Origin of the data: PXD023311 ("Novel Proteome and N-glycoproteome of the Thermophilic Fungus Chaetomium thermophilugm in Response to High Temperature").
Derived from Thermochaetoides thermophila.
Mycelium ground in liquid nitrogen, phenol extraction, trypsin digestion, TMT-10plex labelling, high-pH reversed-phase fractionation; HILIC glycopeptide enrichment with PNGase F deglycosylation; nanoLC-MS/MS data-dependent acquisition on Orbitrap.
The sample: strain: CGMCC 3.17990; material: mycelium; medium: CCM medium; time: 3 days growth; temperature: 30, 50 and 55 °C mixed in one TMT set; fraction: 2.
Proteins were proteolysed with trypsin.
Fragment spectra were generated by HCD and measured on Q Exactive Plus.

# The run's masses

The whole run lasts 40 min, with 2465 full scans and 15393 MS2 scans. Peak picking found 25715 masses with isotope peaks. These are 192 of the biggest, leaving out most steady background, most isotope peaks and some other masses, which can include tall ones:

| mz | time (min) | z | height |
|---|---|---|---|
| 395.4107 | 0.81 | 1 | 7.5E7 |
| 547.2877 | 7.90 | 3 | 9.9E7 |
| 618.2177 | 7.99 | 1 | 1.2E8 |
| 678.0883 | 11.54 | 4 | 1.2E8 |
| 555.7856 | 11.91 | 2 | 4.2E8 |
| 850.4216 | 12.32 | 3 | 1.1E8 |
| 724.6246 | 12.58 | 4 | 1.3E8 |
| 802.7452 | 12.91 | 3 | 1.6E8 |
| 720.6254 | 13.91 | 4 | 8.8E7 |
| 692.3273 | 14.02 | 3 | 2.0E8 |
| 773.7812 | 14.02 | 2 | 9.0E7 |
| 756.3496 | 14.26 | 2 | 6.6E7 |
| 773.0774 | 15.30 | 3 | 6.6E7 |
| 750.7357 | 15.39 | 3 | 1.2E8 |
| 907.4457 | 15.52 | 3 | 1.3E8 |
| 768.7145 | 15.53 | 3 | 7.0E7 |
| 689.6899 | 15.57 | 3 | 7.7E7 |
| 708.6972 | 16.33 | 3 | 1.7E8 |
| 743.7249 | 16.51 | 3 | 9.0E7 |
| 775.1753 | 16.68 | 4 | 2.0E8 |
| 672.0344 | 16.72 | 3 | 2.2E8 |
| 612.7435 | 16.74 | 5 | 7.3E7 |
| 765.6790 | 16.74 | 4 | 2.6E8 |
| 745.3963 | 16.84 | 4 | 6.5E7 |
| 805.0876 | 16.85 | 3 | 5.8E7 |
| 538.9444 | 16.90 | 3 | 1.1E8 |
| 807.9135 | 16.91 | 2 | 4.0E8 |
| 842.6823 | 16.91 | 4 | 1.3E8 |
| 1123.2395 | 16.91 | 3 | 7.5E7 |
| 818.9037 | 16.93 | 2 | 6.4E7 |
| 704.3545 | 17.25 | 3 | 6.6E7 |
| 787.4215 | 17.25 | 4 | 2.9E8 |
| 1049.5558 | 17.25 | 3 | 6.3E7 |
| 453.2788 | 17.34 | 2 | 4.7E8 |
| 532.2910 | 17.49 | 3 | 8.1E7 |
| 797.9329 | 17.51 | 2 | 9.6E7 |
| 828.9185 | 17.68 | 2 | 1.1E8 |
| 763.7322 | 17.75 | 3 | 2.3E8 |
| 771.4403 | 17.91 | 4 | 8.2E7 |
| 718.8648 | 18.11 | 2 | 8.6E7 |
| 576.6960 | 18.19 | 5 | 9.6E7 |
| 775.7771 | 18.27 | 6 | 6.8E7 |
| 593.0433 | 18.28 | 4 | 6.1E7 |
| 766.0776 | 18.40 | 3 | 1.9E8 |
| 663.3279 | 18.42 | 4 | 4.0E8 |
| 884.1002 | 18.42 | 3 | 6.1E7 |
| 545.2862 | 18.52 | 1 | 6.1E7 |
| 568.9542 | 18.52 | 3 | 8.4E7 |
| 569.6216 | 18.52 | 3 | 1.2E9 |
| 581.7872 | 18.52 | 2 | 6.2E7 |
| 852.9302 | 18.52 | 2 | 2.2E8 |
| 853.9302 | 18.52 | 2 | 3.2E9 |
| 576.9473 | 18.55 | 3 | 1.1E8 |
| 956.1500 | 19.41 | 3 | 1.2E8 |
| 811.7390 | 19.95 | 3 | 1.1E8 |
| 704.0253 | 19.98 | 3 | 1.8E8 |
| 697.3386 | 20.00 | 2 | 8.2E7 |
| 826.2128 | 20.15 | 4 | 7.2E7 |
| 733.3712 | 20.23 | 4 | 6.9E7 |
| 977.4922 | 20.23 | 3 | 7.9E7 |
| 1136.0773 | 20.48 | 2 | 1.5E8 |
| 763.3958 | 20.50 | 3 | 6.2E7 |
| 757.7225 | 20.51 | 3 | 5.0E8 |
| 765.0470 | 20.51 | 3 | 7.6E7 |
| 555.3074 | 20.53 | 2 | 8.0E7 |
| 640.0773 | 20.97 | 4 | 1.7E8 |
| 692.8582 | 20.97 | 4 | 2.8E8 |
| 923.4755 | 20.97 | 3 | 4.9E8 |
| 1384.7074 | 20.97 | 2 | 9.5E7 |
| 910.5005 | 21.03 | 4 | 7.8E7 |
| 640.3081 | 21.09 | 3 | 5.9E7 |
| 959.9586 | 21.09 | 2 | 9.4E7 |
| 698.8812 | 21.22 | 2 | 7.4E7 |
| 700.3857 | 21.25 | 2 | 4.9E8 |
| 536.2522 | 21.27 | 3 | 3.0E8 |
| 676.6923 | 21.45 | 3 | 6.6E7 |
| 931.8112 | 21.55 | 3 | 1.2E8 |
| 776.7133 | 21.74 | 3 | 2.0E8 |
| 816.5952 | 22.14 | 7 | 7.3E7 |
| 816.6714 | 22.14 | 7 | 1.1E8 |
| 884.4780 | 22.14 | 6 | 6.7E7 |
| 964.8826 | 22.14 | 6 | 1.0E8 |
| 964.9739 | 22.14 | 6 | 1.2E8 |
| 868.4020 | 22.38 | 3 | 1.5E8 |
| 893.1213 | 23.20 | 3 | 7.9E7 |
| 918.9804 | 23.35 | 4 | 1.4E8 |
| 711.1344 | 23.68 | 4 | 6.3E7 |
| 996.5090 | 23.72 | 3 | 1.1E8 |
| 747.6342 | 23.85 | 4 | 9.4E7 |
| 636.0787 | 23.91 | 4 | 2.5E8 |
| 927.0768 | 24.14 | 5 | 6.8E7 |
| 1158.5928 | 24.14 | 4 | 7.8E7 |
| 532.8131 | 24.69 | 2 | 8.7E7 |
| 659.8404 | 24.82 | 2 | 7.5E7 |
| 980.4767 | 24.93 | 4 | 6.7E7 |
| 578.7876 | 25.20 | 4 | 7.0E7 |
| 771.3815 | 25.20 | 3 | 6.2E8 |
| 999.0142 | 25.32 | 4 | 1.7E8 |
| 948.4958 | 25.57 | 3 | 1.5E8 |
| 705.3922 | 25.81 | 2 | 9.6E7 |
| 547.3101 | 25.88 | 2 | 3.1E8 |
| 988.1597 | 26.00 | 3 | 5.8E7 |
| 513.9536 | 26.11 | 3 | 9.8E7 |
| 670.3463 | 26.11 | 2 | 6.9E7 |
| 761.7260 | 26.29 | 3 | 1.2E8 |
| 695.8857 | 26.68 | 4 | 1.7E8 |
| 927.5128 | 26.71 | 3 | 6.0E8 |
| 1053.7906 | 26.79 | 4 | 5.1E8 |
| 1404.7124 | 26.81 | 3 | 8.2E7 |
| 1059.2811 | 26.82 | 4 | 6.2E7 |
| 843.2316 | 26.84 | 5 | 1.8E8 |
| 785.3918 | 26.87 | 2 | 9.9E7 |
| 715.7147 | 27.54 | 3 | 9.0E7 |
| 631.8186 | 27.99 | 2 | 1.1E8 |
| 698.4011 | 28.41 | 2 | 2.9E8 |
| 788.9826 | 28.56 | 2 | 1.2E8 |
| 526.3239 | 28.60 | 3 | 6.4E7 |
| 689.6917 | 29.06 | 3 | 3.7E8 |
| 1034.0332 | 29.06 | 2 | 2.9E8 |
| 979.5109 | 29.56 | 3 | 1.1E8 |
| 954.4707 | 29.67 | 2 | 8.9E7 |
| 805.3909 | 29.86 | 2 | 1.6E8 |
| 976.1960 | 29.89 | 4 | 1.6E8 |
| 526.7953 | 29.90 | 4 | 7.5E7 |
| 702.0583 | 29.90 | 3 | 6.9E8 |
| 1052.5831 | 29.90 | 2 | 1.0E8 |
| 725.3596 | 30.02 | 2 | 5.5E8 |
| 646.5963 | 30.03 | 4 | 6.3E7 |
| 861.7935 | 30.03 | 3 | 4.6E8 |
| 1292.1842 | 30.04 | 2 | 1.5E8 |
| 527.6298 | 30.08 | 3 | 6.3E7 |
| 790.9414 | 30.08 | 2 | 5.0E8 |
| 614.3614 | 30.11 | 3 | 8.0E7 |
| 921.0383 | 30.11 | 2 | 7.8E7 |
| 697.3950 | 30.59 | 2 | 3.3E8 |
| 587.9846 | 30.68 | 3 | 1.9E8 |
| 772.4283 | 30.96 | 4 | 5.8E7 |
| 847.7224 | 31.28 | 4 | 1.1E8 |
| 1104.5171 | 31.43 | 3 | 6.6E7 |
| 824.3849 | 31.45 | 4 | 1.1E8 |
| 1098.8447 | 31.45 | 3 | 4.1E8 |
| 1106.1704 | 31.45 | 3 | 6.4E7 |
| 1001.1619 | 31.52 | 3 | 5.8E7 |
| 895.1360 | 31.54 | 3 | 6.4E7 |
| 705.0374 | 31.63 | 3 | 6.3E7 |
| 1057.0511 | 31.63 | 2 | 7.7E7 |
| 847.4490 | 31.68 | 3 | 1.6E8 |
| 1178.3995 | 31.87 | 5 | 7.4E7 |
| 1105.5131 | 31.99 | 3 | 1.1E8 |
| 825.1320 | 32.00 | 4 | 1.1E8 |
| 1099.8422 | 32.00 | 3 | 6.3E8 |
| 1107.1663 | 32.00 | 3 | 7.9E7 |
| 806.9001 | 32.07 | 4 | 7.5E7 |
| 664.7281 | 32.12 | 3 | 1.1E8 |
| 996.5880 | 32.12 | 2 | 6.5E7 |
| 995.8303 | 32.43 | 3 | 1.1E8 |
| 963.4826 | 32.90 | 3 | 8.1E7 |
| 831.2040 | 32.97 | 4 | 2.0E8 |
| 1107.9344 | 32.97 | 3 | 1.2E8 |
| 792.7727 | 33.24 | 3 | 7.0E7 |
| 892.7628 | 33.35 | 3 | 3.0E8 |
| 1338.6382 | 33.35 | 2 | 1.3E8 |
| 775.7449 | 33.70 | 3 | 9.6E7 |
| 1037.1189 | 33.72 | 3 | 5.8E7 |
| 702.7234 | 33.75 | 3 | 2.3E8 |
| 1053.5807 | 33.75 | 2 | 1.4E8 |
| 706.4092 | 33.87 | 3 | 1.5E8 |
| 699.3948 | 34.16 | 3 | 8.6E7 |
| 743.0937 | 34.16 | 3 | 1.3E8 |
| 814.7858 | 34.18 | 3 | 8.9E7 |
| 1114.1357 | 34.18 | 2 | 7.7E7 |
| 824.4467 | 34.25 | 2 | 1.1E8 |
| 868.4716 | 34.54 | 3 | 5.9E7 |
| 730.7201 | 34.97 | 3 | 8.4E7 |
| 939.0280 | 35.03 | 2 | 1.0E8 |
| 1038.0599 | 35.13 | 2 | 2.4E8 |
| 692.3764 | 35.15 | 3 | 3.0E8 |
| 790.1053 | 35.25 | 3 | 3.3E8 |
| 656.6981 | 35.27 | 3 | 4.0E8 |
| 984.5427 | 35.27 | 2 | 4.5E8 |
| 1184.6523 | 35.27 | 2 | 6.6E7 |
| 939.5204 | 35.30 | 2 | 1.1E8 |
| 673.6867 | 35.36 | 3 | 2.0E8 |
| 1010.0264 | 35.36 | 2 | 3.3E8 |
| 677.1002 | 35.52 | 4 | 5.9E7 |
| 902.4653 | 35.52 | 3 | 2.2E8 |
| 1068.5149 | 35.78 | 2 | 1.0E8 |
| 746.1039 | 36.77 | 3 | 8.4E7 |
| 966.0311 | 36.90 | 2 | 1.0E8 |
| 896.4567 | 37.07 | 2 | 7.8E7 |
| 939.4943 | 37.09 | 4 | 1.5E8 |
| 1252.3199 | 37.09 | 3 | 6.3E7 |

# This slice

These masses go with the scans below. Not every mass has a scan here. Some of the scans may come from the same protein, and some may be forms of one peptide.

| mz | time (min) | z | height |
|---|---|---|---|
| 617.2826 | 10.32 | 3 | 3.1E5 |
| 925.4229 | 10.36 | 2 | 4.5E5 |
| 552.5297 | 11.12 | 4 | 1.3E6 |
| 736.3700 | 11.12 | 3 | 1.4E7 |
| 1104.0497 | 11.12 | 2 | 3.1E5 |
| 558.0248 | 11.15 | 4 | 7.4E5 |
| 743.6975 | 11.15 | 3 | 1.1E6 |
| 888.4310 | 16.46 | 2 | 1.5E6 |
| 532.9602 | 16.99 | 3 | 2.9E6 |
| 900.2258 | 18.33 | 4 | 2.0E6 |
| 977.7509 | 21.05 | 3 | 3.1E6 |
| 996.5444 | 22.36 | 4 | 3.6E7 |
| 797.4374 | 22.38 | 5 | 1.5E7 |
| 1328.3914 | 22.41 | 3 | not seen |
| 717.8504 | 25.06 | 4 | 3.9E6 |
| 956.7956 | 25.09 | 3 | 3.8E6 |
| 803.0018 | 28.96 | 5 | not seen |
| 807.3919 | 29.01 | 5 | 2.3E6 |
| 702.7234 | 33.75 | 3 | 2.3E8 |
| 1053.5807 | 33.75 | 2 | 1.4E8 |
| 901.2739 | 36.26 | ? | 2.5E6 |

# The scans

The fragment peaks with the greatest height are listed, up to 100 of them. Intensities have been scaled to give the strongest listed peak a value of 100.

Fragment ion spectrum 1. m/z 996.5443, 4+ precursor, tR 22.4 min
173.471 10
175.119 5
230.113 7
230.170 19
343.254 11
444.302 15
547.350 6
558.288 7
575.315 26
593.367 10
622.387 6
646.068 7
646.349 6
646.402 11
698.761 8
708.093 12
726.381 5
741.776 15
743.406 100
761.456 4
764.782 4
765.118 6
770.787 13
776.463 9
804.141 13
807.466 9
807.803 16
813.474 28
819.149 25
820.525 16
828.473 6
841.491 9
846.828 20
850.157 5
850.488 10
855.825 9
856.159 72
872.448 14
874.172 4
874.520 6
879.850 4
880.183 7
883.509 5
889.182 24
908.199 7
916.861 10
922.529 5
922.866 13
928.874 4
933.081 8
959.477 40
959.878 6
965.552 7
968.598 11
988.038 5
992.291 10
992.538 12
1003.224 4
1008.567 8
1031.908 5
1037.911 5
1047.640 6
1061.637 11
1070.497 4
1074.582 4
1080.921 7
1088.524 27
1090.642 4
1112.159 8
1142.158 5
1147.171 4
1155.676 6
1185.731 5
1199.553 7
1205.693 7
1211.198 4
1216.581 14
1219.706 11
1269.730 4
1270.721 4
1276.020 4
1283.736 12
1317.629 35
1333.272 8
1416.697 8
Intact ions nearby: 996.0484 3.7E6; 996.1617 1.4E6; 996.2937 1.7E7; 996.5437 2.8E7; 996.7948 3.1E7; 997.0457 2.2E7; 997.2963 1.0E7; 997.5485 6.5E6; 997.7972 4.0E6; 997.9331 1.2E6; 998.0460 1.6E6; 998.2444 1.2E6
Best match: [TMT6plex]-LTPASEK[TMT6plex]PK[TMT6plex]PQAWTSQQVTQESEPAPTTTR isolated at M+1
How sure: very strong
Protein: Uncharacterized protein (CTHT_0039320, G0S3Y5, Chaetomium thermophilum)
Labelled peaks:
ion	m/z
y1	175.119
TQ internal	230.113
tag ion	230.170
b1	343.254
b2	444.302
b9+++	547.350
y5-NH3	558.288
y5	575.315
b7++	593.367
b11+++	622.387
b12+++	646.068
y6	646.349
b12+++ isotope	646.402
b13+++	708.093
y7-NH3	726.381
b14+++	741.776
y7	743.406
b15+++	770.787
b16+++	813.474
b9++	820.525
b6	828.473
b17+++	856.159
y8	872.448
b18+++	889.182
b19+++	922.866
b11++	933.081
y9	959.477
b20+++	965.552
b12++	968.598
b21+++	1008.567
b13++	1061.637
y10	1088.524
b14++	1112.159
b15-NH3++	1147.171
b15++	1155.676
b7	1185.731
y11-NH3	1199.553
b16-NH3++	1211.198
y11	1216.581
b16++	1219.706
b17++	1283.736
y12	1317.629
b18++	1333.272
y13	1416.697

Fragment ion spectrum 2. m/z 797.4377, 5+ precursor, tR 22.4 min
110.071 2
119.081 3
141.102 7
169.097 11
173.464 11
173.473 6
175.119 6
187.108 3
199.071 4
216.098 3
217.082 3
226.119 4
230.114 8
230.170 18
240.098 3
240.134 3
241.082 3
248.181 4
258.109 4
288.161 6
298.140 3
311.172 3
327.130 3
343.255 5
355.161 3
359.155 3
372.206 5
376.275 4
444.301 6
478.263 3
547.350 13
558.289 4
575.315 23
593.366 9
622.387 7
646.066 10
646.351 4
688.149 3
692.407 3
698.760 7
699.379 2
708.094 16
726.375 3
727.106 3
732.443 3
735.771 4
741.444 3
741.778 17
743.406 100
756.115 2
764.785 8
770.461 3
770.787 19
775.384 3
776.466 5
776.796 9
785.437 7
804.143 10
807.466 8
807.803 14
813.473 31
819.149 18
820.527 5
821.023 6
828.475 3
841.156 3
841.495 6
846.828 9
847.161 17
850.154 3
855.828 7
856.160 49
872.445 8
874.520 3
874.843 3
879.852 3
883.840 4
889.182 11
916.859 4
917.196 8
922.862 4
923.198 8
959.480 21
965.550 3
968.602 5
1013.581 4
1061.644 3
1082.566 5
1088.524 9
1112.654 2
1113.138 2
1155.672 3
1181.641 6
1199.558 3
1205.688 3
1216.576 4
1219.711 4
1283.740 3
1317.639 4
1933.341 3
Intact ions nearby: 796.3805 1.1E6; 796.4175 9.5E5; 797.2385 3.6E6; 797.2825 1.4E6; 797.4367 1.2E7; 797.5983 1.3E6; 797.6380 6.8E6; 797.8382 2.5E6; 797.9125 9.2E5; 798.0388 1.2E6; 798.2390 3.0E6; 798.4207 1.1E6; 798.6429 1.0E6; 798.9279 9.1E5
Best match: [TMT6plex]-LTPASEK[TMT6plex]PK[TMT6plex]PQAWTSQQVTQESEPAPTTTR isolated at M+1
How sure: very strong
Protein: Uncharacterized protein (CTHT_0039320, G0S3Y5, Chaetomium thermophilum)
Labelled peaks:
ion	m/z
PA-CO internal	141.102
PA internal	169.097
y1	175.119
SE-H2O internal	199.071
SQ internal	216.098
SE internal	217.082
PQ internal	226.119
TQ internal	230.114
tag ion	230.170
QE-H2O internal	240.098
QE internal	258.109
y5++	288.161
EPA internal	298.140
b1	343.255
TQE internal	359.155
y7++	372.206
b2	444.301
y4	478.263
b9+++	547.350
y5-NH3	558.289
y5	575.315
b7++	593.366
b11+++	622.387
b12+++	646.066
y6	646.351
b13+++	708.094
y7-NH3	726.375
b14+++	741.778
y7	743.406
b15+++	770.787
b16+++	813.473
b9++	820.527
b9++ isotope	821.023
b6	828.475
b17+++	856.160
y8	872.445
b18+++	889.182
b19+++	922.862
b19+++ isotope	923.198
y9	959.480
b20+++	965.550
b12++	968.602
b13++	1061.644
y10	1088.524
b15++	1155.672
y11-NH3	1199.558
y11	1216.576
b16++	1219.711
b17++	1283.740
y12	1317.639

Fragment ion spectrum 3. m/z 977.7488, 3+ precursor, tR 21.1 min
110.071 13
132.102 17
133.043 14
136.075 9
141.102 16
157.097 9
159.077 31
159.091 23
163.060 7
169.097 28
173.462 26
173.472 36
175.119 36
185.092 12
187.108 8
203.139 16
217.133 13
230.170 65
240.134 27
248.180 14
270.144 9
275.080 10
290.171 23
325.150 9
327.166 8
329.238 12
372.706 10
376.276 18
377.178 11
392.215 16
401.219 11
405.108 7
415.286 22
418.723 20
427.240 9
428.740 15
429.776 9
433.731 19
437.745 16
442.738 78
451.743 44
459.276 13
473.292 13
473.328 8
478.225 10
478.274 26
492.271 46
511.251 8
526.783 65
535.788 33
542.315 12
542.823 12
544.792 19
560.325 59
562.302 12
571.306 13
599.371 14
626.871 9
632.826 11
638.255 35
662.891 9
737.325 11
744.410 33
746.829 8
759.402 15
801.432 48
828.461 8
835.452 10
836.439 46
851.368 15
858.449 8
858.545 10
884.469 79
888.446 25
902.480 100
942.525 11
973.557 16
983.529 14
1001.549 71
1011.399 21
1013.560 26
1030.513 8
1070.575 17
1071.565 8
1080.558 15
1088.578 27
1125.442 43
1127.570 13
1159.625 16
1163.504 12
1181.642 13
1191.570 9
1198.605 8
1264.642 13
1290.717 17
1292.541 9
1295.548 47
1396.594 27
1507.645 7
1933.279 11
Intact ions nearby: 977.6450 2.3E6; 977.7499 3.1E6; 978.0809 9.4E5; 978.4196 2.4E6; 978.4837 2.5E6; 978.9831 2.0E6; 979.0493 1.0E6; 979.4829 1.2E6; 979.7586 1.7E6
Best match: K[TMT6plex]GPSC[Carbamidomethyl]EC[Carbamidomethyl]DEGWTGINC[Carbamidomethyl]NVC[Carbamidomethyl]TSDR
How sure: very strong
Protein: Uncharacterized protein (CTHT_0055120, G0SBX3, Chaetomium thermophilum)
Labelled peaks:
ion	m/z
imm C(cam)	133.043
imm W	159.091
y1	175.119
tag ion	230.170
y3	377.178
b2	415.286
y4	478.225
b4	599.371
y5	638.255
y6	737.325
b5	759.402
y7	851.368
b6	888.446
y8	1011.399
y9	1125.442
b8	1163.504
b9	1292.541
y11	1295.548
y12	1396.594

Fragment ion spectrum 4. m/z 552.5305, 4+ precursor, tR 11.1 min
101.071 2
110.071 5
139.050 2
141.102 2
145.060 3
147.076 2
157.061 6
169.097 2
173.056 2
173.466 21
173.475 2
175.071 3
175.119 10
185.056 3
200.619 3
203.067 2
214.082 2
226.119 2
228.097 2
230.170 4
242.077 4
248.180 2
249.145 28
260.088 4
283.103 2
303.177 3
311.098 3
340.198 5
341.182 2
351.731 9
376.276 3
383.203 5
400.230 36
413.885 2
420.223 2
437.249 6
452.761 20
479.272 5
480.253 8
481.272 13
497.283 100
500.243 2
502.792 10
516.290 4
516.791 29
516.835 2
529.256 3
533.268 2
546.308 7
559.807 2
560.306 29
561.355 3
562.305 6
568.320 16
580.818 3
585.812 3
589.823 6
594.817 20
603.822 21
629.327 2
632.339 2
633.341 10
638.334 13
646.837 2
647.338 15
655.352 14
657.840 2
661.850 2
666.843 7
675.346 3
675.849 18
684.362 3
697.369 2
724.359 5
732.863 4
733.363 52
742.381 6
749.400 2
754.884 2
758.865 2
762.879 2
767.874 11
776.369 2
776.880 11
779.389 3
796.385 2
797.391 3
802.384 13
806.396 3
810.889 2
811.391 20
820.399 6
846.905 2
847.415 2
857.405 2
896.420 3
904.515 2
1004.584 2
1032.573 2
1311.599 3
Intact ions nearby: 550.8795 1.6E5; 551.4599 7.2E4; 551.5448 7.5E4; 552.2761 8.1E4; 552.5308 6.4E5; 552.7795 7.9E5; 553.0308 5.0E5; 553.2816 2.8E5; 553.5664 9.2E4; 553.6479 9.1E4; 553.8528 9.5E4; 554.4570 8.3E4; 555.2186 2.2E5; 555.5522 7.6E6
Best match: [TMT6plex]-K[TMT6plex]DSDGASSSGDSSAPPGAR
How sure: very strong
Protein: Putative phosphatidylinositol transporter protein (CTHT_0017550, G0S2K5, Chaetomium thermophilum)
Labelled peaks:
ion	m/z
AP-CO internal	141.102
SG internal	145.060
SS-CO internal	147.076
SS-H2O internal	157.061
AP internal	169.097
DG internal	173.056
SS internal	175.071
y1	175.119
DS-H2O internal	185.056
y4++	200.619
DS internal	203.067
PGA internal	226.119
tag ion	230.170
SDG-H2O internal	242.077
y5++	249.145
SDG internal	260.088
y3	303.177
b2++	351.731
y4-NH3	383.203
y4	400.230
b4++	452.761
y5-NH3	480.253
b5++	481.272
y5	497.283
b6++	516.791
b7++	560.306
y6	568.320
b8-H2O++	594.817
b8++	603.822
b9++	647.338
y7	655.352
b10-H2O++	666.843
b10++	675.849
b11-H2O++	724.359
b11++	733.363
y8	742.381
b12-H2O++	767.874
b12++	776.880
b13-H2O++	811.391
b13++	820.399
b14-H2O++	846.905
y9	857.405
y10-H2O	896.420
b4	904.515
a6	1004.584
b6	1032.573

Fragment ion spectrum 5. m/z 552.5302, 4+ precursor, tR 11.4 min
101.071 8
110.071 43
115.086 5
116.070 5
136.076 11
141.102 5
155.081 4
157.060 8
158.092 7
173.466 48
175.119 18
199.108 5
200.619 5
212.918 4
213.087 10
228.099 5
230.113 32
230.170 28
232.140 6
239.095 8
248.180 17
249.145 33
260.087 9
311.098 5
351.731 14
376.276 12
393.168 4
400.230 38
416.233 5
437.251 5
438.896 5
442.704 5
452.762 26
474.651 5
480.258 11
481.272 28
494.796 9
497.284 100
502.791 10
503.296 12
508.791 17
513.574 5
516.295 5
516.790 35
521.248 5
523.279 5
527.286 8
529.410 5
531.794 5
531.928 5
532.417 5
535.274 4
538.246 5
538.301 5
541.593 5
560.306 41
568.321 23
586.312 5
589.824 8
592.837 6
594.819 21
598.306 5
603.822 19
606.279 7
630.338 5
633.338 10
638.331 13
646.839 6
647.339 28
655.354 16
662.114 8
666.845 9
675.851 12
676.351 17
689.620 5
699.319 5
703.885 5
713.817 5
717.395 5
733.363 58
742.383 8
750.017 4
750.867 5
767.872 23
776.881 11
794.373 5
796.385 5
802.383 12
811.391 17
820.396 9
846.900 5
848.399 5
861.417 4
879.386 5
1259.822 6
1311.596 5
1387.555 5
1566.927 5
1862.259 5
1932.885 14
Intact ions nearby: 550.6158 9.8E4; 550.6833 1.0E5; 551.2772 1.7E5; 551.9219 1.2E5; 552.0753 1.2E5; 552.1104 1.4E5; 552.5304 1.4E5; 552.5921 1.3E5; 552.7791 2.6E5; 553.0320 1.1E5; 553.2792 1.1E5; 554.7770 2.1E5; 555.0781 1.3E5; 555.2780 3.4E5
Same precursor as scan 4 and at about the same time. Shared peaks include that scan's y1, y4, y4++, y5, y5++, y6, y7 and y8.
Best match: [TMT6plex]-K[TMT6plex]DSDGASSSGDSSAPPGAR
How sure: very strong
Protein: Putative phosphatidylinositol transporter protein (CTHT_0017550, G0S2K5, Chaetomium thermophilum)
Labelled peaks:
ion	m/z
PG internal	155.081
y1-NH3	158.092
y1	175.119
y4++	200.619
tag ion	230.170
y5++	249.145
SDG internal	260.087
b2++	351.731
y4	400.230
b4++	452.762
y5-NH3	480.258
b5++	481.272
y5	497.284
b6++	516.790
b7++	560.306
y6	568.321
b8-H2O++	594.819
b8++	603.822
y7-NH3	638.331
b9++	647.339
y7	655.354
b10-H2O++	666.845
b10++	675.851
b10++ isotope	676.351
b11++	733.363
y8	742.383
b12-H2O++	767.872
b12++	776.881
b13-H2O++	811.391
b13++	820.396

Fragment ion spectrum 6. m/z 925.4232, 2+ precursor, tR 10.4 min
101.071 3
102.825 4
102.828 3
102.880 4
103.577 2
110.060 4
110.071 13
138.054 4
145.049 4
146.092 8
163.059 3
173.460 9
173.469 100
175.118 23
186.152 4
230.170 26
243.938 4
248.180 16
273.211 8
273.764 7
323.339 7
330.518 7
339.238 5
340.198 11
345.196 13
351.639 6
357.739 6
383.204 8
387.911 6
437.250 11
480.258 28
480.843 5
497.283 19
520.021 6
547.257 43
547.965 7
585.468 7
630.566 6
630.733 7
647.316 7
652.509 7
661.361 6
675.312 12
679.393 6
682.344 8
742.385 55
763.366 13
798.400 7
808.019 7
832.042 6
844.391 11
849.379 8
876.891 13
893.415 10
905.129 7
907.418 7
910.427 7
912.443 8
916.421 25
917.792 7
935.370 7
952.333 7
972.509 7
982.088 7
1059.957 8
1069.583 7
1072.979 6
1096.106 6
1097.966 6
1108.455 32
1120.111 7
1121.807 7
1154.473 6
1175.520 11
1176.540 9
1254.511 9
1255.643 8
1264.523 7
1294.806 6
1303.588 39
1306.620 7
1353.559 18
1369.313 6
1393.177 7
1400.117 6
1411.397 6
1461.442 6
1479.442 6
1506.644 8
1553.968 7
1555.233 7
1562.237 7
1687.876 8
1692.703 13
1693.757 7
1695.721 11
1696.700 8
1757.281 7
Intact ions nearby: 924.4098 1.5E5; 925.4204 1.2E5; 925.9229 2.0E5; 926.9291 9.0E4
Relative to scan 5, the neutral mass is about 357.26 Da lighter. The peaks in common include scan 5's y1, y5 and y8.
Best match: [TMT6plex]-DSDGASSSGDSSAPPGAR
How sure: strong
Protein: Putative phosphatidylinositol transporter protein (CTHT_0017550, G0S2K5, Chaetomium thermophilum)
Labelled peaks:
ion	m/z
y1	175.118
tag ion	230.170
b1	345.196
y4-NH3	383.204
y5-NH3	480.258
y5	497.283
b3	547.257
a5	647.316
b5	675.312
y8	742.385
b7	849.379
precursor-H2O++	916.421
b10	1108.455
y13	1175.520
b12-H2O	1264.523
y15	1303.588
b13	1353.559

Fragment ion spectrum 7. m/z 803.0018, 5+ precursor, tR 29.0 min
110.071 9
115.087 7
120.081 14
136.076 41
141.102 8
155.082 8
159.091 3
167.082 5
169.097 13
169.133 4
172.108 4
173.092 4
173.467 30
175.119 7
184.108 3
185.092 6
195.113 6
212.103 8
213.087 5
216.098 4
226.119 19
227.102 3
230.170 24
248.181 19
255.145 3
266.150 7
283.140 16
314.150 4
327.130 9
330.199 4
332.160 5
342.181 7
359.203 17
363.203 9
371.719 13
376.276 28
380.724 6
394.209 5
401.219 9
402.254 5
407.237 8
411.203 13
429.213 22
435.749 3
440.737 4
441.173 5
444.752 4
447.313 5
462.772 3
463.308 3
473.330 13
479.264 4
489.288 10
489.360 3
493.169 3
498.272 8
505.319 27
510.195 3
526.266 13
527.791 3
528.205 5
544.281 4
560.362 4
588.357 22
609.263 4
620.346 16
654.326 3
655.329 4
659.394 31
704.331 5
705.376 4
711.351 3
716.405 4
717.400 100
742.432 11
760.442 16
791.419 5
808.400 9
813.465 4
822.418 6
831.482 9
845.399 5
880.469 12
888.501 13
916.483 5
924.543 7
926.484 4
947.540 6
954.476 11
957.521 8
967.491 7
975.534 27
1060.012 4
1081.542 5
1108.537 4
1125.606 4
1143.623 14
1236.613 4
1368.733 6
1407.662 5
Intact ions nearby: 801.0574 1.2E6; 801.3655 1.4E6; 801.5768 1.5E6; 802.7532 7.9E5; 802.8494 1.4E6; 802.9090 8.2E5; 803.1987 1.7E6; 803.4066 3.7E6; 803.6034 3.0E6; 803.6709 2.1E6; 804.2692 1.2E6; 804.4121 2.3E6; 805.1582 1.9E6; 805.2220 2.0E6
Best match: [TMT6plex]-TASVATAGSPAPQPPFSPPPAYPGQPNDNSYPDEK[TMT6plex]
How sure: very strong
Protein: Altered inheritance of mitochondria protein 24, mitochondrial (CTHT_0051310, G0SDC7, Chaetomium thermophilum)
Labelled peaks:
ion	m/z
imm F	120.081
imm Y	136.076
PA-CO internal	141.102
PG internal	155.082
SP-H2O internal	167.082
PA internal	169.097
AT internal	173.092
PN-CO internal	184.108
SP internal	185.092
PP internal	195.113
PN internal	212.103
PD internal	213.087
AGS internal	216.098
PQ internal	226.119
tag ion	230.170
PAP internal	266.150
PGQ internal	283.140
PFS-H2O internal	314.150
PND internal	327.130
PFS internal	332.160
PPF internal	342.181
y4++	359.203
PPPA internal	363.203
y1	376.276
PAPQ internal	394.209
b2	402.254
PPFS internal	429.213
y5++	440.737
PNDN internal	441.173
b3	489.288
y2	505.319
PPFSP internal	526.266
PNDNS internal	528.205
a4	560.362
b4	588.357
PGQPND internal	609.263
y3	620.346
PQPPFS internal	654.326
b5	659.394
y10++	704.331
y4	717.400
b6-H2O	742.432
b6	760.442
b7-H2O	813.465
b7	831.482
y13++	845.399
y5	880.469
b8	888.501
a9	947.540
b9-H2O	957.521
y6	967.491
b9	975.534
y7	1081.542
b11-H2O	1125.606
b11	1143.623
b13	1368.733
y10	1407.662

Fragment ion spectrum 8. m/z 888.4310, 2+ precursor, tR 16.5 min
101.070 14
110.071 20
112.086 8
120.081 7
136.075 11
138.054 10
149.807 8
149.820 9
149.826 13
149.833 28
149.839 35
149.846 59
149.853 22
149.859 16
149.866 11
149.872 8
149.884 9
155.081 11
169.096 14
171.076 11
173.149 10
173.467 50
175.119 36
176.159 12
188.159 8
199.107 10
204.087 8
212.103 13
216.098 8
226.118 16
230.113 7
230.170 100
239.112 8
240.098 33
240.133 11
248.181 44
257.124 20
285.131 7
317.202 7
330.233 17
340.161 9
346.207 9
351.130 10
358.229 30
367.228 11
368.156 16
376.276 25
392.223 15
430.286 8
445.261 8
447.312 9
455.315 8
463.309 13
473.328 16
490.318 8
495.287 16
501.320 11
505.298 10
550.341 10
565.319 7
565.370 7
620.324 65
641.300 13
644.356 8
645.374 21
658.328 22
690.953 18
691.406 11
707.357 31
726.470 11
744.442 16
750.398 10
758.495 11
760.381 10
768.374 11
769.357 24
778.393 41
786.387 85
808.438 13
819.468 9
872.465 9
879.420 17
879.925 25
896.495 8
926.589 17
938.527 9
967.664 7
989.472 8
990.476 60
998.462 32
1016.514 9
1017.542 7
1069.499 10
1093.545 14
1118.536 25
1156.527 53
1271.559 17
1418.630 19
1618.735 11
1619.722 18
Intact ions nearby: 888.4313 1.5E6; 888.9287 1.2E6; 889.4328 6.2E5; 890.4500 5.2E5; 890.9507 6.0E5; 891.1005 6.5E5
Best match: [TMT6plex]-QFDSAPDQPQNSGR
How sure: very strong
Protein: Uncharacterized protein (CTHT_0038870, G0S3U3, Chaetomium thermophilum)
Labelled peaks:
ion	m/z
imm Q	101.070
imm R-NH3	112.086
imm F	120.081
y1	175.119
tag ion	230.170
a1	330.233
PQN internal	340.161
b1	358.229
b2	505.298
b3	620.324
y6-NH3	641.300
y6	658.328
b4	707.357
a5	750.398
b5-H2O	760.381
y7-H2O	768.374
y7-NH3	769.357
b5	778.393
y7	786.387
precursor-H2O++	879.420
precursor-NH3++	879.925
b7	990.476
y9	998.462
y10	1069.499
b8	1118.536
y11	1156.527
y12	1271.559
y13	1418.630

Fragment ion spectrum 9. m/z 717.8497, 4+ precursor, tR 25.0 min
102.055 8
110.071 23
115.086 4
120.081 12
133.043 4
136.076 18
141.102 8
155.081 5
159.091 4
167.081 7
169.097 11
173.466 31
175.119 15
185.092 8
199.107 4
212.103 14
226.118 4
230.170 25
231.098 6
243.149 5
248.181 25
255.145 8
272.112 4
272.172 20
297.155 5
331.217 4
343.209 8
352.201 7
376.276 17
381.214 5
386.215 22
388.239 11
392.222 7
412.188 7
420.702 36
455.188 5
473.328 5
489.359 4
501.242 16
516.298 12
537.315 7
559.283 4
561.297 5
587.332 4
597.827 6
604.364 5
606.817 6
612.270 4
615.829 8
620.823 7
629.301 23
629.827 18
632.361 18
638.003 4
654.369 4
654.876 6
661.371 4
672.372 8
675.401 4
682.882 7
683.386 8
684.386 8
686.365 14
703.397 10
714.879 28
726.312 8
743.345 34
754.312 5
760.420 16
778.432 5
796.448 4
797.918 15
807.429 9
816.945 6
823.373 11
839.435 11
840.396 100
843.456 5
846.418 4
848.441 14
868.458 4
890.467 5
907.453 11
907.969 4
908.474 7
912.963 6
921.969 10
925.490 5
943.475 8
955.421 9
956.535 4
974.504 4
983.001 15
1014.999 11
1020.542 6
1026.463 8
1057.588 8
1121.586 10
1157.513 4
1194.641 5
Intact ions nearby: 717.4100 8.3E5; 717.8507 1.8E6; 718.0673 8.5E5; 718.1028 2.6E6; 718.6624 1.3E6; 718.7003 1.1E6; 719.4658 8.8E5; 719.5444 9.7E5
Best match: [TMT6plex]-TGPFAGM[Oxidation]ITHLGPSTEADPNQDNPR
How sure: very strong
Protein: Tyrosinase copper-binding domain-containing protein (CTHT_0018720, G0S2W4, Chaetomium thermophilum)
Labelled peaks:
ion	m/z
imm E	102.055
imm H	110.071
imm F	120.081
GP internal	155.081
PS-H2O internal	167.081
y1	175.119
PS internal	185.092
PN internal	212.103
tag ion	230.170
TE internal	231.098
y2-NH3	255.145
y2	272.172
b1	331.217
ITH internal	352.201
y3	386.215
b2	388.239
y7-NH3++	412.188
y7++	420.702
DPNQ internal	455.188
y4	501.242
a4	604.364
y5-NH3	612.270
b10-H2O++	620.823
y5	629.301
b10++	629.827
b4	632.361
a5	675.401
b11++	686.365
b5	703.397
b12++	714.879
y6-NH3	726.312
y6	743.345
b6	760.420
b14-H2O++	797.918
y7-NH3	823.373
y7	840.396
b7-CH4SO	843.456
b15-H2O++	848.441
b7	907.453
b16-H2O++	912.963
b16++	921.969
y8	955.421
b8-CH4SO	956.535
b18++	1014.999
b8	1020.542
y9	1026.463
b9-CH4SO	1057.588
b9	1121.586
b10-CH4SO	1194.641

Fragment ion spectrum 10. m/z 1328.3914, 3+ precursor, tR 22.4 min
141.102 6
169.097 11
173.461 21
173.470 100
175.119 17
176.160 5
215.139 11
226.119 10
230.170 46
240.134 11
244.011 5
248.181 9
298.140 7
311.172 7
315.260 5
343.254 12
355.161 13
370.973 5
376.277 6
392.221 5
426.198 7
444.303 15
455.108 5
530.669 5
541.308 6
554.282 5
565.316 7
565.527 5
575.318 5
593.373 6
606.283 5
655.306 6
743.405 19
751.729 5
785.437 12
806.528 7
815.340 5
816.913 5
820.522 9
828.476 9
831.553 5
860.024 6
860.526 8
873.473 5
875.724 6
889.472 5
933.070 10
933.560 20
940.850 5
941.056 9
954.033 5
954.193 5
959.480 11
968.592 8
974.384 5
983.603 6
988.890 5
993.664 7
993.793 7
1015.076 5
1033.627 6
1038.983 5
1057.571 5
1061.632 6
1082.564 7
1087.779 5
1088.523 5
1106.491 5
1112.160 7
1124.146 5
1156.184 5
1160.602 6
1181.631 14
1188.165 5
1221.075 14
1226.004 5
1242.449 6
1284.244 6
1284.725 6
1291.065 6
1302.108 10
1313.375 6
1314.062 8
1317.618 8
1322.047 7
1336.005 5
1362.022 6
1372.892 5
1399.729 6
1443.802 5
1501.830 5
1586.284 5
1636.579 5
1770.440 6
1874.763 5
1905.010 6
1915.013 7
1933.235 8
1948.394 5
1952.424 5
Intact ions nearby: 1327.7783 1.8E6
Best match: [TMT6plex]-LTPASEK[TMT6plex]PK[TMT6plex]PQAWTSQQVTQESEPAPTTTR isolated at M+1
How sure: moderate
Not ruled out: [TMT6plex]-LTPASEK[TMT6plex]PK[TMT6plex]PQAWTSQ[Deamidated]QVTQESEPAPTTTR [very weak]; [TMT6plex]-LTPASEK[TMT6plex]PK[TMT6plex]PQAWTSQQ[Deamidated]VTQESEPAPTTTR [very weak]
Protein: Uncharacterized protein (CTHT_0039320, G0S3Y5, Chaetomium thermophilum)
Labelled peaks (first sequence):
ion	m/z
y1	175.119
tag ion	230.170
a1	315.260
b1	343.254
b2	444.303
y5	575.318
b7++	593.373
y7	743.405
b9++	820.522
b6	828.476
b10-NH3++	860.526
b11++	933.070
y9	959.480
b12++	968.592
b13++	1061.632
y10	1088.523
b14++	1112.160
y12	1317.618
precursor-H2O+++	1322.047

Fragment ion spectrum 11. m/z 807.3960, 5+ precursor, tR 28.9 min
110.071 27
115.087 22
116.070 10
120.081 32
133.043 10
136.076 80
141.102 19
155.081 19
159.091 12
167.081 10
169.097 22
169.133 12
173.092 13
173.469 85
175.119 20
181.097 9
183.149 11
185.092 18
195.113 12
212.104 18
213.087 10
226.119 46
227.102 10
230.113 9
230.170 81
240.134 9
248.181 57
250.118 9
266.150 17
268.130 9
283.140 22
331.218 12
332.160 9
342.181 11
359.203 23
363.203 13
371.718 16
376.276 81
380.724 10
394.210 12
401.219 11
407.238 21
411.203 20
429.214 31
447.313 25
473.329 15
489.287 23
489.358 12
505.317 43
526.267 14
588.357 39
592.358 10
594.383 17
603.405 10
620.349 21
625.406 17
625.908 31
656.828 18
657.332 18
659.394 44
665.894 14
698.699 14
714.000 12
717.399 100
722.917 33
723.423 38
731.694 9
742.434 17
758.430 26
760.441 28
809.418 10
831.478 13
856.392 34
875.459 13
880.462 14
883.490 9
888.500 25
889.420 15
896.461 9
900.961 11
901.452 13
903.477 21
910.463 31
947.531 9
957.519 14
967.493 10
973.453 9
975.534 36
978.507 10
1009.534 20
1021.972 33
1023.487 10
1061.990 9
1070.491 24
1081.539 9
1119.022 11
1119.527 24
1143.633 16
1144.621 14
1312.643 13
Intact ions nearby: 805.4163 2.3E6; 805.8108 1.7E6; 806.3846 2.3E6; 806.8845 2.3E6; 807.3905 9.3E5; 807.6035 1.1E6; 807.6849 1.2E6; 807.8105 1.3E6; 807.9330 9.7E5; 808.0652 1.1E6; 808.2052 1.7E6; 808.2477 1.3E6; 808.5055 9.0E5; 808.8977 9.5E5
Compared with scan 7, the neutral mass is about 21.97 Da heavier. Shared peaks include scan 7's y1, y2, y3, y4, y4++, y5, y6 and y7. Moved by the same mass, divided by the ion's charge: that scan's y13++ to 856.392.
Best match: [TMT6plex]-TASVATAGSPAPQPPFSPPPAYPGQPNDNSYPDEK[TMT6plex], carrying a sodium ion in place of a proton (+21.982 Da) at an undetermined site
How sure: strong
Protein: Altered inheritance of mitochondria protein 24, mitochondrial (CTHT_0051310, G0SDC7, Chaetomium thermophilum)
Labelled peaks:
ion	m/z
imm F	120.081
imm Y	136.076
TAG-H2O internal	212.104
TAG internal	230.113
tag ion	230.170
PAP internal	266.150
PGQ internal	283.140
b1	331.218
PFS internal	332.160
PPF internal	342.181
y4++	359.203
PPPA internal	363.203
y1	376.276
PAPQ internal	394.210
PPFS internal	429.214
b3	489.287
y2	505.317
PPFSP internal	526.267
b4	588.357
y3	620.349
b5	659.394
y4	717.399
b6-H2O	742.434
b6	760.441
b7	831.478
y13++	856.392
y5	880.462
b8	888.500
a9	947.531
b9-H2O	957.519
y6	967.493
b9	975.534
y16++	1021.972
y17-NH3++	1061.990
y17++	1070.491
y7	1081.539
y18++	1119.022
y18++ isotope	1119.527
b11	1143.633

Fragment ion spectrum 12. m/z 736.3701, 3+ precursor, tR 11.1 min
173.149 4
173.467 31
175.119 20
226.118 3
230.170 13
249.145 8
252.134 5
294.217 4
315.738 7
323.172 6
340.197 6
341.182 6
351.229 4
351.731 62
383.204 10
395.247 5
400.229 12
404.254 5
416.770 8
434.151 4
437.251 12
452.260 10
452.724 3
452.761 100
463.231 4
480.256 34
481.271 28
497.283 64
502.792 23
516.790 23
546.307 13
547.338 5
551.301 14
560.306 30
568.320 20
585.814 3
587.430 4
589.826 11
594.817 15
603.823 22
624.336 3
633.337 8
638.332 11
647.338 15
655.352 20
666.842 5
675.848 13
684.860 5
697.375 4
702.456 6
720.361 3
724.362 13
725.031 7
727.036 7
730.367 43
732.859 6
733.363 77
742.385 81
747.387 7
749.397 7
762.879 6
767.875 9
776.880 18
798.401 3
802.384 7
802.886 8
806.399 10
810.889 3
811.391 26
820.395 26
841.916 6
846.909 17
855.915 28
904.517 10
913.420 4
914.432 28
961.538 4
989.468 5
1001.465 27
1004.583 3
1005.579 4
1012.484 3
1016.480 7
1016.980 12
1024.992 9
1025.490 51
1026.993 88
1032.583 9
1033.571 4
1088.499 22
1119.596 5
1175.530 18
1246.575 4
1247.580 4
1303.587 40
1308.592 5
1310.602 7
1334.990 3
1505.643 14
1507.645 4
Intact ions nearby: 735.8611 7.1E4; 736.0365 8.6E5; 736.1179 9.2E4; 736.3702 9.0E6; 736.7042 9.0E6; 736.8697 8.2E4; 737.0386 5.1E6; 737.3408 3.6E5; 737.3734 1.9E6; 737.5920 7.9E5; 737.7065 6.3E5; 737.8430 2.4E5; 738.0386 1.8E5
Same neutral mass as scan 5, at another charge and at about the same time. Recurring here: that scan's b13++, y1, y4, y5, y5++, y6, y7 and y8.
Best match: [TMT6plex]-K[TMT6plex]DSDGASSSGDSSAPPGAR
How sure: very strong
Protein: Putative phosphatidylinositol transporter protein (CTHT_0017550, G0S2K5, Chaetomium thermophilum)
Labelled peaks:
ion	m/z
y1	175.119
PGA internal	226.118
tag ion	230.170
y5++	249.145
PPG internal	252.134
b1++	294.217
APPG internal	323.172
b2++	351.731
y4-NH3	383.204
b3++	395.247
y4	400.229
b4++	452.761
y5-NH3	480.256
b5++	481.271
y5	497.283
b6++	516.790
b7++	560.306
y6	568.320
b1	587.430
b8-H2O++	594.817
b8++	603.823
y7-NH3	638.332
b9++	647.338
y7	655.352
b10-H2O++	666.842
b10++	675.848
b2	702.456
precursor-H2O+++	730.367
b11++	733.363
y8	742.385
b12-H2O++	767.875
b12++	776.880
b13-H2O++	811.391
b13++	820.395
b14-H2O++	846.909
b14++	855.915
b4	904.517
y10	914.432
b5	961.538
y11	1001.465
a6	1004.583
a6 isotope	1005.579
b6	1032.583
y12	1088.499
b7	1119.596
y13	1175.530
y14	1246.575
y14 isotope	1247.580
y15	1303.587
y17	1505.643

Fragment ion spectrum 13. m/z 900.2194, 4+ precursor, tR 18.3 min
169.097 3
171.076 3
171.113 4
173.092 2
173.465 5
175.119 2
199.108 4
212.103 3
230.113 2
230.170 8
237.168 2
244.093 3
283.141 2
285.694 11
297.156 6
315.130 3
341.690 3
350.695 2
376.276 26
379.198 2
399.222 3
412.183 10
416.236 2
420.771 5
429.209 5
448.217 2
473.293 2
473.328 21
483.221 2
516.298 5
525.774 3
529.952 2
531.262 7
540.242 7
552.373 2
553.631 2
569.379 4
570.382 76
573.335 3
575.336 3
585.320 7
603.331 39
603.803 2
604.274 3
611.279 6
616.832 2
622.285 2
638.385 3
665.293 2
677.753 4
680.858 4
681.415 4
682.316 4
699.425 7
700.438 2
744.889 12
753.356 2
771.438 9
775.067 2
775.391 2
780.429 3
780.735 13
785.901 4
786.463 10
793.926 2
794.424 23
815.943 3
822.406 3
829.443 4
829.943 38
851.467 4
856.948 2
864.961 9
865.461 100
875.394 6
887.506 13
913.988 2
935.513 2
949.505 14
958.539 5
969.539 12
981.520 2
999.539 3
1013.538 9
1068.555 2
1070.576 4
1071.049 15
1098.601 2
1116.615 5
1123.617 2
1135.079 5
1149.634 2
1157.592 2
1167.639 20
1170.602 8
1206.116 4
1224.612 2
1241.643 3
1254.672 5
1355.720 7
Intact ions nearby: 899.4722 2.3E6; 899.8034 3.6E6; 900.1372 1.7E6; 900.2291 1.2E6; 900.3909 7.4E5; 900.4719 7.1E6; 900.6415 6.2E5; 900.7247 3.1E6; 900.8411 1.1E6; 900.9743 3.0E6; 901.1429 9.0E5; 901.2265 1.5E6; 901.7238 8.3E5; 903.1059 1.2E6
Best match: [TMT6plex]-ADDTQDK[TMT6plex]QQVAAPAQDQAAAGTATSEPPK[TMT6plex]
How sure: very strong
Protein: Sulfhydryl oxidase (CTHT_0048490, G0SB10, Chaetomium thermophilum)
Labelled peaks:
ion	m/z
AP internal	169.097
VA internal	171.113
TA internal	173.092
TQ-H2O internal	212.103
TQ internal	230.113
tag ion	230.170
y2++	237.168
QD internal	244.093
y3++	285.694
PAQ internal	297.156
AQD internal	315.130
y1	376.276
PAQD internal	412.183
b2	416.236
DK[TMT6plex] internal	473.293
y2	473.328
b3	531.262
PAQDQ internal	540.242
y3-H2O	552.373
y3	570.382
y10-H2O++	585.320
PAQDQA internal	611.279
b7++	616.832
b8++	680.858
y4-H2O	681.415
y4	699.425
b9++	744.889
y5	786.463
b10++	794.424
b11++	829.943
b12-NH3++	856.948
b12++	865.461
b6	875.394
y6	887.506
b13++	913.988
b14++	949.505
y7	958.539
b15++	1013.538
b16++	1071.049
y9-H2O	1098.601
y9	1116.615
b17++	1135.079
b18++	1170.602
b19++	1206.116
b20++	1241.643

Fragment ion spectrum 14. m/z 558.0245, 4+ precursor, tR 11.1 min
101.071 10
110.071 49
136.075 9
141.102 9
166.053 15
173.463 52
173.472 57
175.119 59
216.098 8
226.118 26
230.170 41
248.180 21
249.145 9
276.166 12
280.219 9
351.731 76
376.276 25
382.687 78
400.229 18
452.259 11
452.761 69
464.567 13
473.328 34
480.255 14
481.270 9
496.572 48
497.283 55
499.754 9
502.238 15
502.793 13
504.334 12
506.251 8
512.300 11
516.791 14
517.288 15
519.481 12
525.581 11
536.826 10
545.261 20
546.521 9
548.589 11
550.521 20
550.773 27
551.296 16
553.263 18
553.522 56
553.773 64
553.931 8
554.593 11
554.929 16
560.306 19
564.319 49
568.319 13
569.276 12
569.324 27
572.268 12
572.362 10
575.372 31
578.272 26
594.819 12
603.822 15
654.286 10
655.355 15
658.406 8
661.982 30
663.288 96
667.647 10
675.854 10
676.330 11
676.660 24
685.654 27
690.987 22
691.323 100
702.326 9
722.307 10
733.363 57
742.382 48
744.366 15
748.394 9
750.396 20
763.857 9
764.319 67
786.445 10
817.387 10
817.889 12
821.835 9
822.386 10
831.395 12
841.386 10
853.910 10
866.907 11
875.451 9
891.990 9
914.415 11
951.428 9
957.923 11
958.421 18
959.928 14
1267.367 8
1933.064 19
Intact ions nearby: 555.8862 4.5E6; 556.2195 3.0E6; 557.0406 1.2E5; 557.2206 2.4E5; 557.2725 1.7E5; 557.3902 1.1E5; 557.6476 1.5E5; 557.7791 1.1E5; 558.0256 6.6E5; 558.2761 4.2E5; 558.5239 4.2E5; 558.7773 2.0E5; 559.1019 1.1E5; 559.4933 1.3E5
Against scan 4, the neutral mass is about 21.98 Da heavier. Recurring here: that scan's b10++, y1, y4, y5, y5++, y6, y7 and y8. Shifted by that mass, divided by the ion's charge: that scan's b13++ to 831.395.
Best match: [TMT6plex]-K[TMT6plex]DSDGASSSGDSSAPPGAR + a sodium ion in place of a proton (+21.982 Da) (site open)
How sure: strong
Protein: Putative phosphatidylinositol transporter protein (CTHT_0017550, G0S2K5, Chaetomium thermophilum)
Labelled peaks:
ion	m/z
y1	175.119
GAS internal	216.098
PGA internal	226.118
tag ion	230.170
y5++	249.145
b2++	351.731
y4	400.229
b4++	452.761
y5-NH3	480.255
b5++	481.270
y5	497.283
b6++	516.791
b6++ isotope	517.288
y6-NH3	551.296
precursor-H2O++++	553.522
precursor-NH3++++	553.773
b7++	560.306
y6	568.319
b8-H2O++	594.819
b8++	603.822
y15-H2O++	654.286
y7	655.355
y15++	663.288
b10++	675.854
y8	742.382
y17++	764.319
y18++	821.835
b13-H2O++	822.386
b13++	831.395
b14++	866.907

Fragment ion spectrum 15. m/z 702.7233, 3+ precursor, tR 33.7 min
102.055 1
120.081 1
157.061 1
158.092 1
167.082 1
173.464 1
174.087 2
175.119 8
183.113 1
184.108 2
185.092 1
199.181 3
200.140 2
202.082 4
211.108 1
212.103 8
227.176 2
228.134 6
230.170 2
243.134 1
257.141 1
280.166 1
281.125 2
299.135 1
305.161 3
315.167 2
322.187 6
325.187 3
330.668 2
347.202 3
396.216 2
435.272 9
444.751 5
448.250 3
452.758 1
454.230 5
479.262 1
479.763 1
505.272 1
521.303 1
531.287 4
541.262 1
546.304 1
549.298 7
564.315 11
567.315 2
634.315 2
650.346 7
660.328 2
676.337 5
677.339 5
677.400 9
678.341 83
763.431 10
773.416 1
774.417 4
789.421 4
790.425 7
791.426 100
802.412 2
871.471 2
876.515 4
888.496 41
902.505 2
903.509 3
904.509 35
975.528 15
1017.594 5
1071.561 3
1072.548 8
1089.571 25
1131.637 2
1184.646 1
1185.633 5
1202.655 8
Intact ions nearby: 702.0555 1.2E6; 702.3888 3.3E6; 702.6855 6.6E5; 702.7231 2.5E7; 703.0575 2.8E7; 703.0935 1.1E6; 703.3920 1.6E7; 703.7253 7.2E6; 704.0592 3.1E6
Best match: [TMT6plex]-N[Deamidated]TTELILNSPNIEIFR isolated at M+2
How sure: strong
Protein: Tyrosinase copper-binding domain-containing protein (CTHT_0018720, G0S2W4, Chaetomium thermophilum)
Labelled peaks:
ion	m/z
imm E	102.055
imm F	120.081
y1-NH3	158.092
SP-H2O internal	167.082
NS-CO internal	174.087
y1	175.119
PN-CO internal	184.108
SP internal	185.092
LI-CO internal	199.181
LN-CO internal	200.140
NS internal	202.082
PN internal	212.103
LI internal	227.176
LN internal	228.134
tag ion	230.170
EL internal	243.134
NSP-H2O internal	281.125
NSP internal	299.135
y2-NH3	305.161
LNS internal	315.167
y2	322.187
PNI internal	325.187
y3	435.272
y7++	444.751
PNIE internal	454.230
y8-H2O++	479.262
y8-H2O++ isotope	479.763
y4-H2O	546.304
y4	564.315
PNIEI internal	567.315
b4	676.337
b4 isotope	677.339
y5	677.400
b4 2nd isotope	678.341
y6-NH3	774.417
b5	789.421
b5 isotope	790.425
b5 2nd isotope	791.426
y7-NH3	871.471
y7	888.496
b6	902.505
b6 isotope	903.509
b6 2nd isotope	904.509
y8	975.528
y9-H2O	1071.561
y9-NH3	1072.548
y9	1089.571
y10-H2O	1184.646
y10-NH3	1185.633
y10	1202.655

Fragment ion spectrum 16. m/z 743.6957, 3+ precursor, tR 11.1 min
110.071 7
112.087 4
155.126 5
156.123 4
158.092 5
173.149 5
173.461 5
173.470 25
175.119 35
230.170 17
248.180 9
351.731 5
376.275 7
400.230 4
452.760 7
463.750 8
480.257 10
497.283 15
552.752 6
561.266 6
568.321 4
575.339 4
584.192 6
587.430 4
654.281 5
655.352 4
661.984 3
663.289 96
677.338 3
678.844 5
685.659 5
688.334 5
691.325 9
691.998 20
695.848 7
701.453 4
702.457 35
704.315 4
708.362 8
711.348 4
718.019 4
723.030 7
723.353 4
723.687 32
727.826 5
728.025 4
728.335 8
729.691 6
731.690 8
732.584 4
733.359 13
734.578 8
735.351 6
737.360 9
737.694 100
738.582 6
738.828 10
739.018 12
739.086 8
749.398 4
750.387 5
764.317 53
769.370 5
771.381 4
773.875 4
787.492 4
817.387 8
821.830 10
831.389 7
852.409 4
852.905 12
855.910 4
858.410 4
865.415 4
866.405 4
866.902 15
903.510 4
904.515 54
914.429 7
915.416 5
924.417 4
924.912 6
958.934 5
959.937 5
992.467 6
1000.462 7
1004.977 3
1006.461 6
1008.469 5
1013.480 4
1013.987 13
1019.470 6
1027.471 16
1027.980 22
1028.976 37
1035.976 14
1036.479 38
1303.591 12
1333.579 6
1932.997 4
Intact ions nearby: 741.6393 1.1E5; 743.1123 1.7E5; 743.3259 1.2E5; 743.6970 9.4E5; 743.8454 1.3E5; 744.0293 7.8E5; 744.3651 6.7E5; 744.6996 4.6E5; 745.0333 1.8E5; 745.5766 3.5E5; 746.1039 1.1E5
The same neutral mass as scan 14, at another charge and at about the same time. A modification may sit on another residue here, which would move the fragments between the two sites. The peaks in common include that scan's b14++, y1, y4, y5, y6, y7, y17++ and y18++.
Best match: [TMT6plex]-K[TMT6plex]DSDGASSSGDSSAPPGAR + a sodium ion in place of a proton (+21.982 Da) (site open)
How sure: strong
Protein: Putative phosphatidylinositol transporter protein (CTHT_0017550, G0S2K5, Chaetomium thermophilum)
Labelled peaks:
ion	m/z
imm R-NH3	112.087
y1-NH3	158.092
y1	175.119
tag ion	230.170
b2++	351.731
y4	400.230
b4++	463.750
y5-NH3	480.257
y5	497.283
y6	568.321
b1	587.430
y7	655.352
b2	702.457
b11-H2O++	735.351
precursor-H2O+++	737.694
y17++	764.317
y18++	821.830
b13++	831.389
b14++	866.902
y10	914.429
b17++	992.467
b18-NH3++	1019.470
b18++	1027.980
y15	1303.591

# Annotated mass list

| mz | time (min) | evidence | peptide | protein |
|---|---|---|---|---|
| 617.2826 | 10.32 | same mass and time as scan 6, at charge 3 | [TMT6plex]-DSDGASSSGDSSAPPGAR | Putative phosphatidylinositol transporter protein (G0S2K5) |
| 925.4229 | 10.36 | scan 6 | [TMT6plex]-DSDGASSSGDSSAPPGAR | Putative phosphatidylinositol transporter protein (G0S2K5) |
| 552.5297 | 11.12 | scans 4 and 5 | [TMT6plex]-K[TMT6plex]DSDGASSSGDSSAPPGAR | Putative phosphatidylinositol transporter protein (G0S2K5) |
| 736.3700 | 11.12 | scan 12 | [TMT6plex]-K[TMT6plex]DSDGASSSGDSSAPPGAR | Putative phosphatidylinositol transporter protein (G0S2K5) |
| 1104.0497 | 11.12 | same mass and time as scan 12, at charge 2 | [TMT6plex]-K[TMT6plex]DSDGASSSGDSSAPPGAR | Putative phosphatidylinositol transporter protein (G0S2K5) |
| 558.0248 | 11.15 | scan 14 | [TMT6plex]-K[TMT6plex]DSDGASSSGDSSAPPGAR plus a sodium ion in place of a proton (+21.982 Da), site not determined | Putative phosphatidylinositol transporter protein (G0S2K5) |
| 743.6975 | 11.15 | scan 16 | [TMT6plex]-K[TMT6plex]DSDGASSSGDSSAPPGAR, carrying a sodium ion in place of a proton (+21.982 Da) at an undetermined site | Putative phosphatidylinositol transporter protein (G0S2K5) |
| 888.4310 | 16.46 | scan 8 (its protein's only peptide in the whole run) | [TMT6plex]-QFDSAPDQPQNSGR | Uncharacterized protein (G0S3U3) (rests on one peptide) |
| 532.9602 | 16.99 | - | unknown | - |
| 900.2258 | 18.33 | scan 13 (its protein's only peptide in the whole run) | [TMT6plex]-ADDTQDK[TMT6plex]QQVAAPAQDQAAAGTATSEPPK[TMT6plex] | Sulfhydryl oxidase (G0SB10) (rests on one peptide) |
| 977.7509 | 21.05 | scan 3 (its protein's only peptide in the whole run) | K[TMT6plex]GPSC[Carbamidomethyl]EC[Carbamidomethyl]DEGWTGINC[Carbamidomethyl]NVC[Carbamidomethyl]TSDR | Uncharacterized protein (G0SBX3) (rests on one peptide) |
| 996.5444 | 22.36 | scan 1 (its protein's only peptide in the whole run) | [TMT6plex]-LTPASEK[TMT6plex]PK[TMT6plex]PQAWTSQQVTQESEPAPTTTR isolated at M+1 | Uncharacterized protein (G0S3Y5) (rests on one peptide) |
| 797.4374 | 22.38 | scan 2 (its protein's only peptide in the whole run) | [TMT6plex]-LTPASEK[TMT6plex]PK[TMT6plex]PQAWTSQQVTQESEPAPTTTR isolated at M+1 | Uncharacterized protein (G0S3Y5) (rests on one peptide) |
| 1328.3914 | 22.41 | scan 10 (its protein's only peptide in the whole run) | [TMT6plex]-LTPASEK[TMT6plex]PK[TMT6plex]PQAWTSQQVTQESEPAPTTTR isolated at M+1 (modification uncertain) | Uncharacterized protein (G0S3Y5) (rests on one peptide) |
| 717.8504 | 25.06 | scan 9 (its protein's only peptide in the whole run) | [TMT6plex]-TGPFAGM[Oxidation]ITHLGPSTEADPNQDNPR | Tyrosinase copper-binding domain-containing protein (G0S2W4) (rests on one peptide) |
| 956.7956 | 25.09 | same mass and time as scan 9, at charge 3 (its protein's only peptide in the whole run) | [TMT6plex]-TGPFAGM[Oxidation]ITHLGPSTEADPNQDNPR | Tyrosinase copper-binding domain-containing protein (G0S2W4) (rests on one peptide) |
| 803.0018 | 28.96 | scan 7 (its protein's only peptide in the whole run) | [TMT6plex]-TASVATAGSPAPQPPFSPPPAYPGQPNDNSYPDEK[TMT6plex] | Altered inheritance of mitochondria protein 24, mitochondrial (G0SDC7) (rests on one peptide) |
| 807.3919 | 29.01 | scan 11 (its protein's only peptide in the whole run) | [TMT6plex]-TASVATAGSPAPQPPFSPPPAYPGQPNDNSYPDEK[TMT6plex] with a sodium ion in place of a proton (+21.982 Da); the site is not settled | Altered inheritance of mitochondria protein 24, mitochondrial (G0SDC7) (rests on one peptide) |
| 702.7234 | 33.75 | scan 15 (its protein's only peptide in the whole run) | [TMT6plex]-N[Deamidated]TTELILNSPNIEIFR isolated at M+2 | Tyrosinase copper-binding domain-containing protein (G0S2W4) (rests on one peptide) |
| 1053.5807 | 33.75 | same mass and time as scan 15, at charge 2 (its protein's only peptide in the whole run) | [TMT6plex]-N[Deamidated]TTELILNSPNIEIFR isolated at M+2 | Tyrosinase copper-binding domain-containing protein (G0S2W4) (rests on one peptide) |
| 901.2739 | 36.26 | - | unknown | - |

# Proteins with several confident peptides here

- Scans 4, 5, 6, 12, 14 and 16: 2 peptides of Putative phosphatidylinositol transporter protein (CTHT_0017550, G0S2K5, Chaetomium thermophilum). These scans cover residues 74-92 of its 494 residues.
- Scans 9 and 15: 2 peptides of Tyrosinase copper-binding domain-containing protein (CTHT_0018720, G0S2W4, Chaetomium thermophilum). These scans cover residues 209-233 and 252-267 of its 382 residues.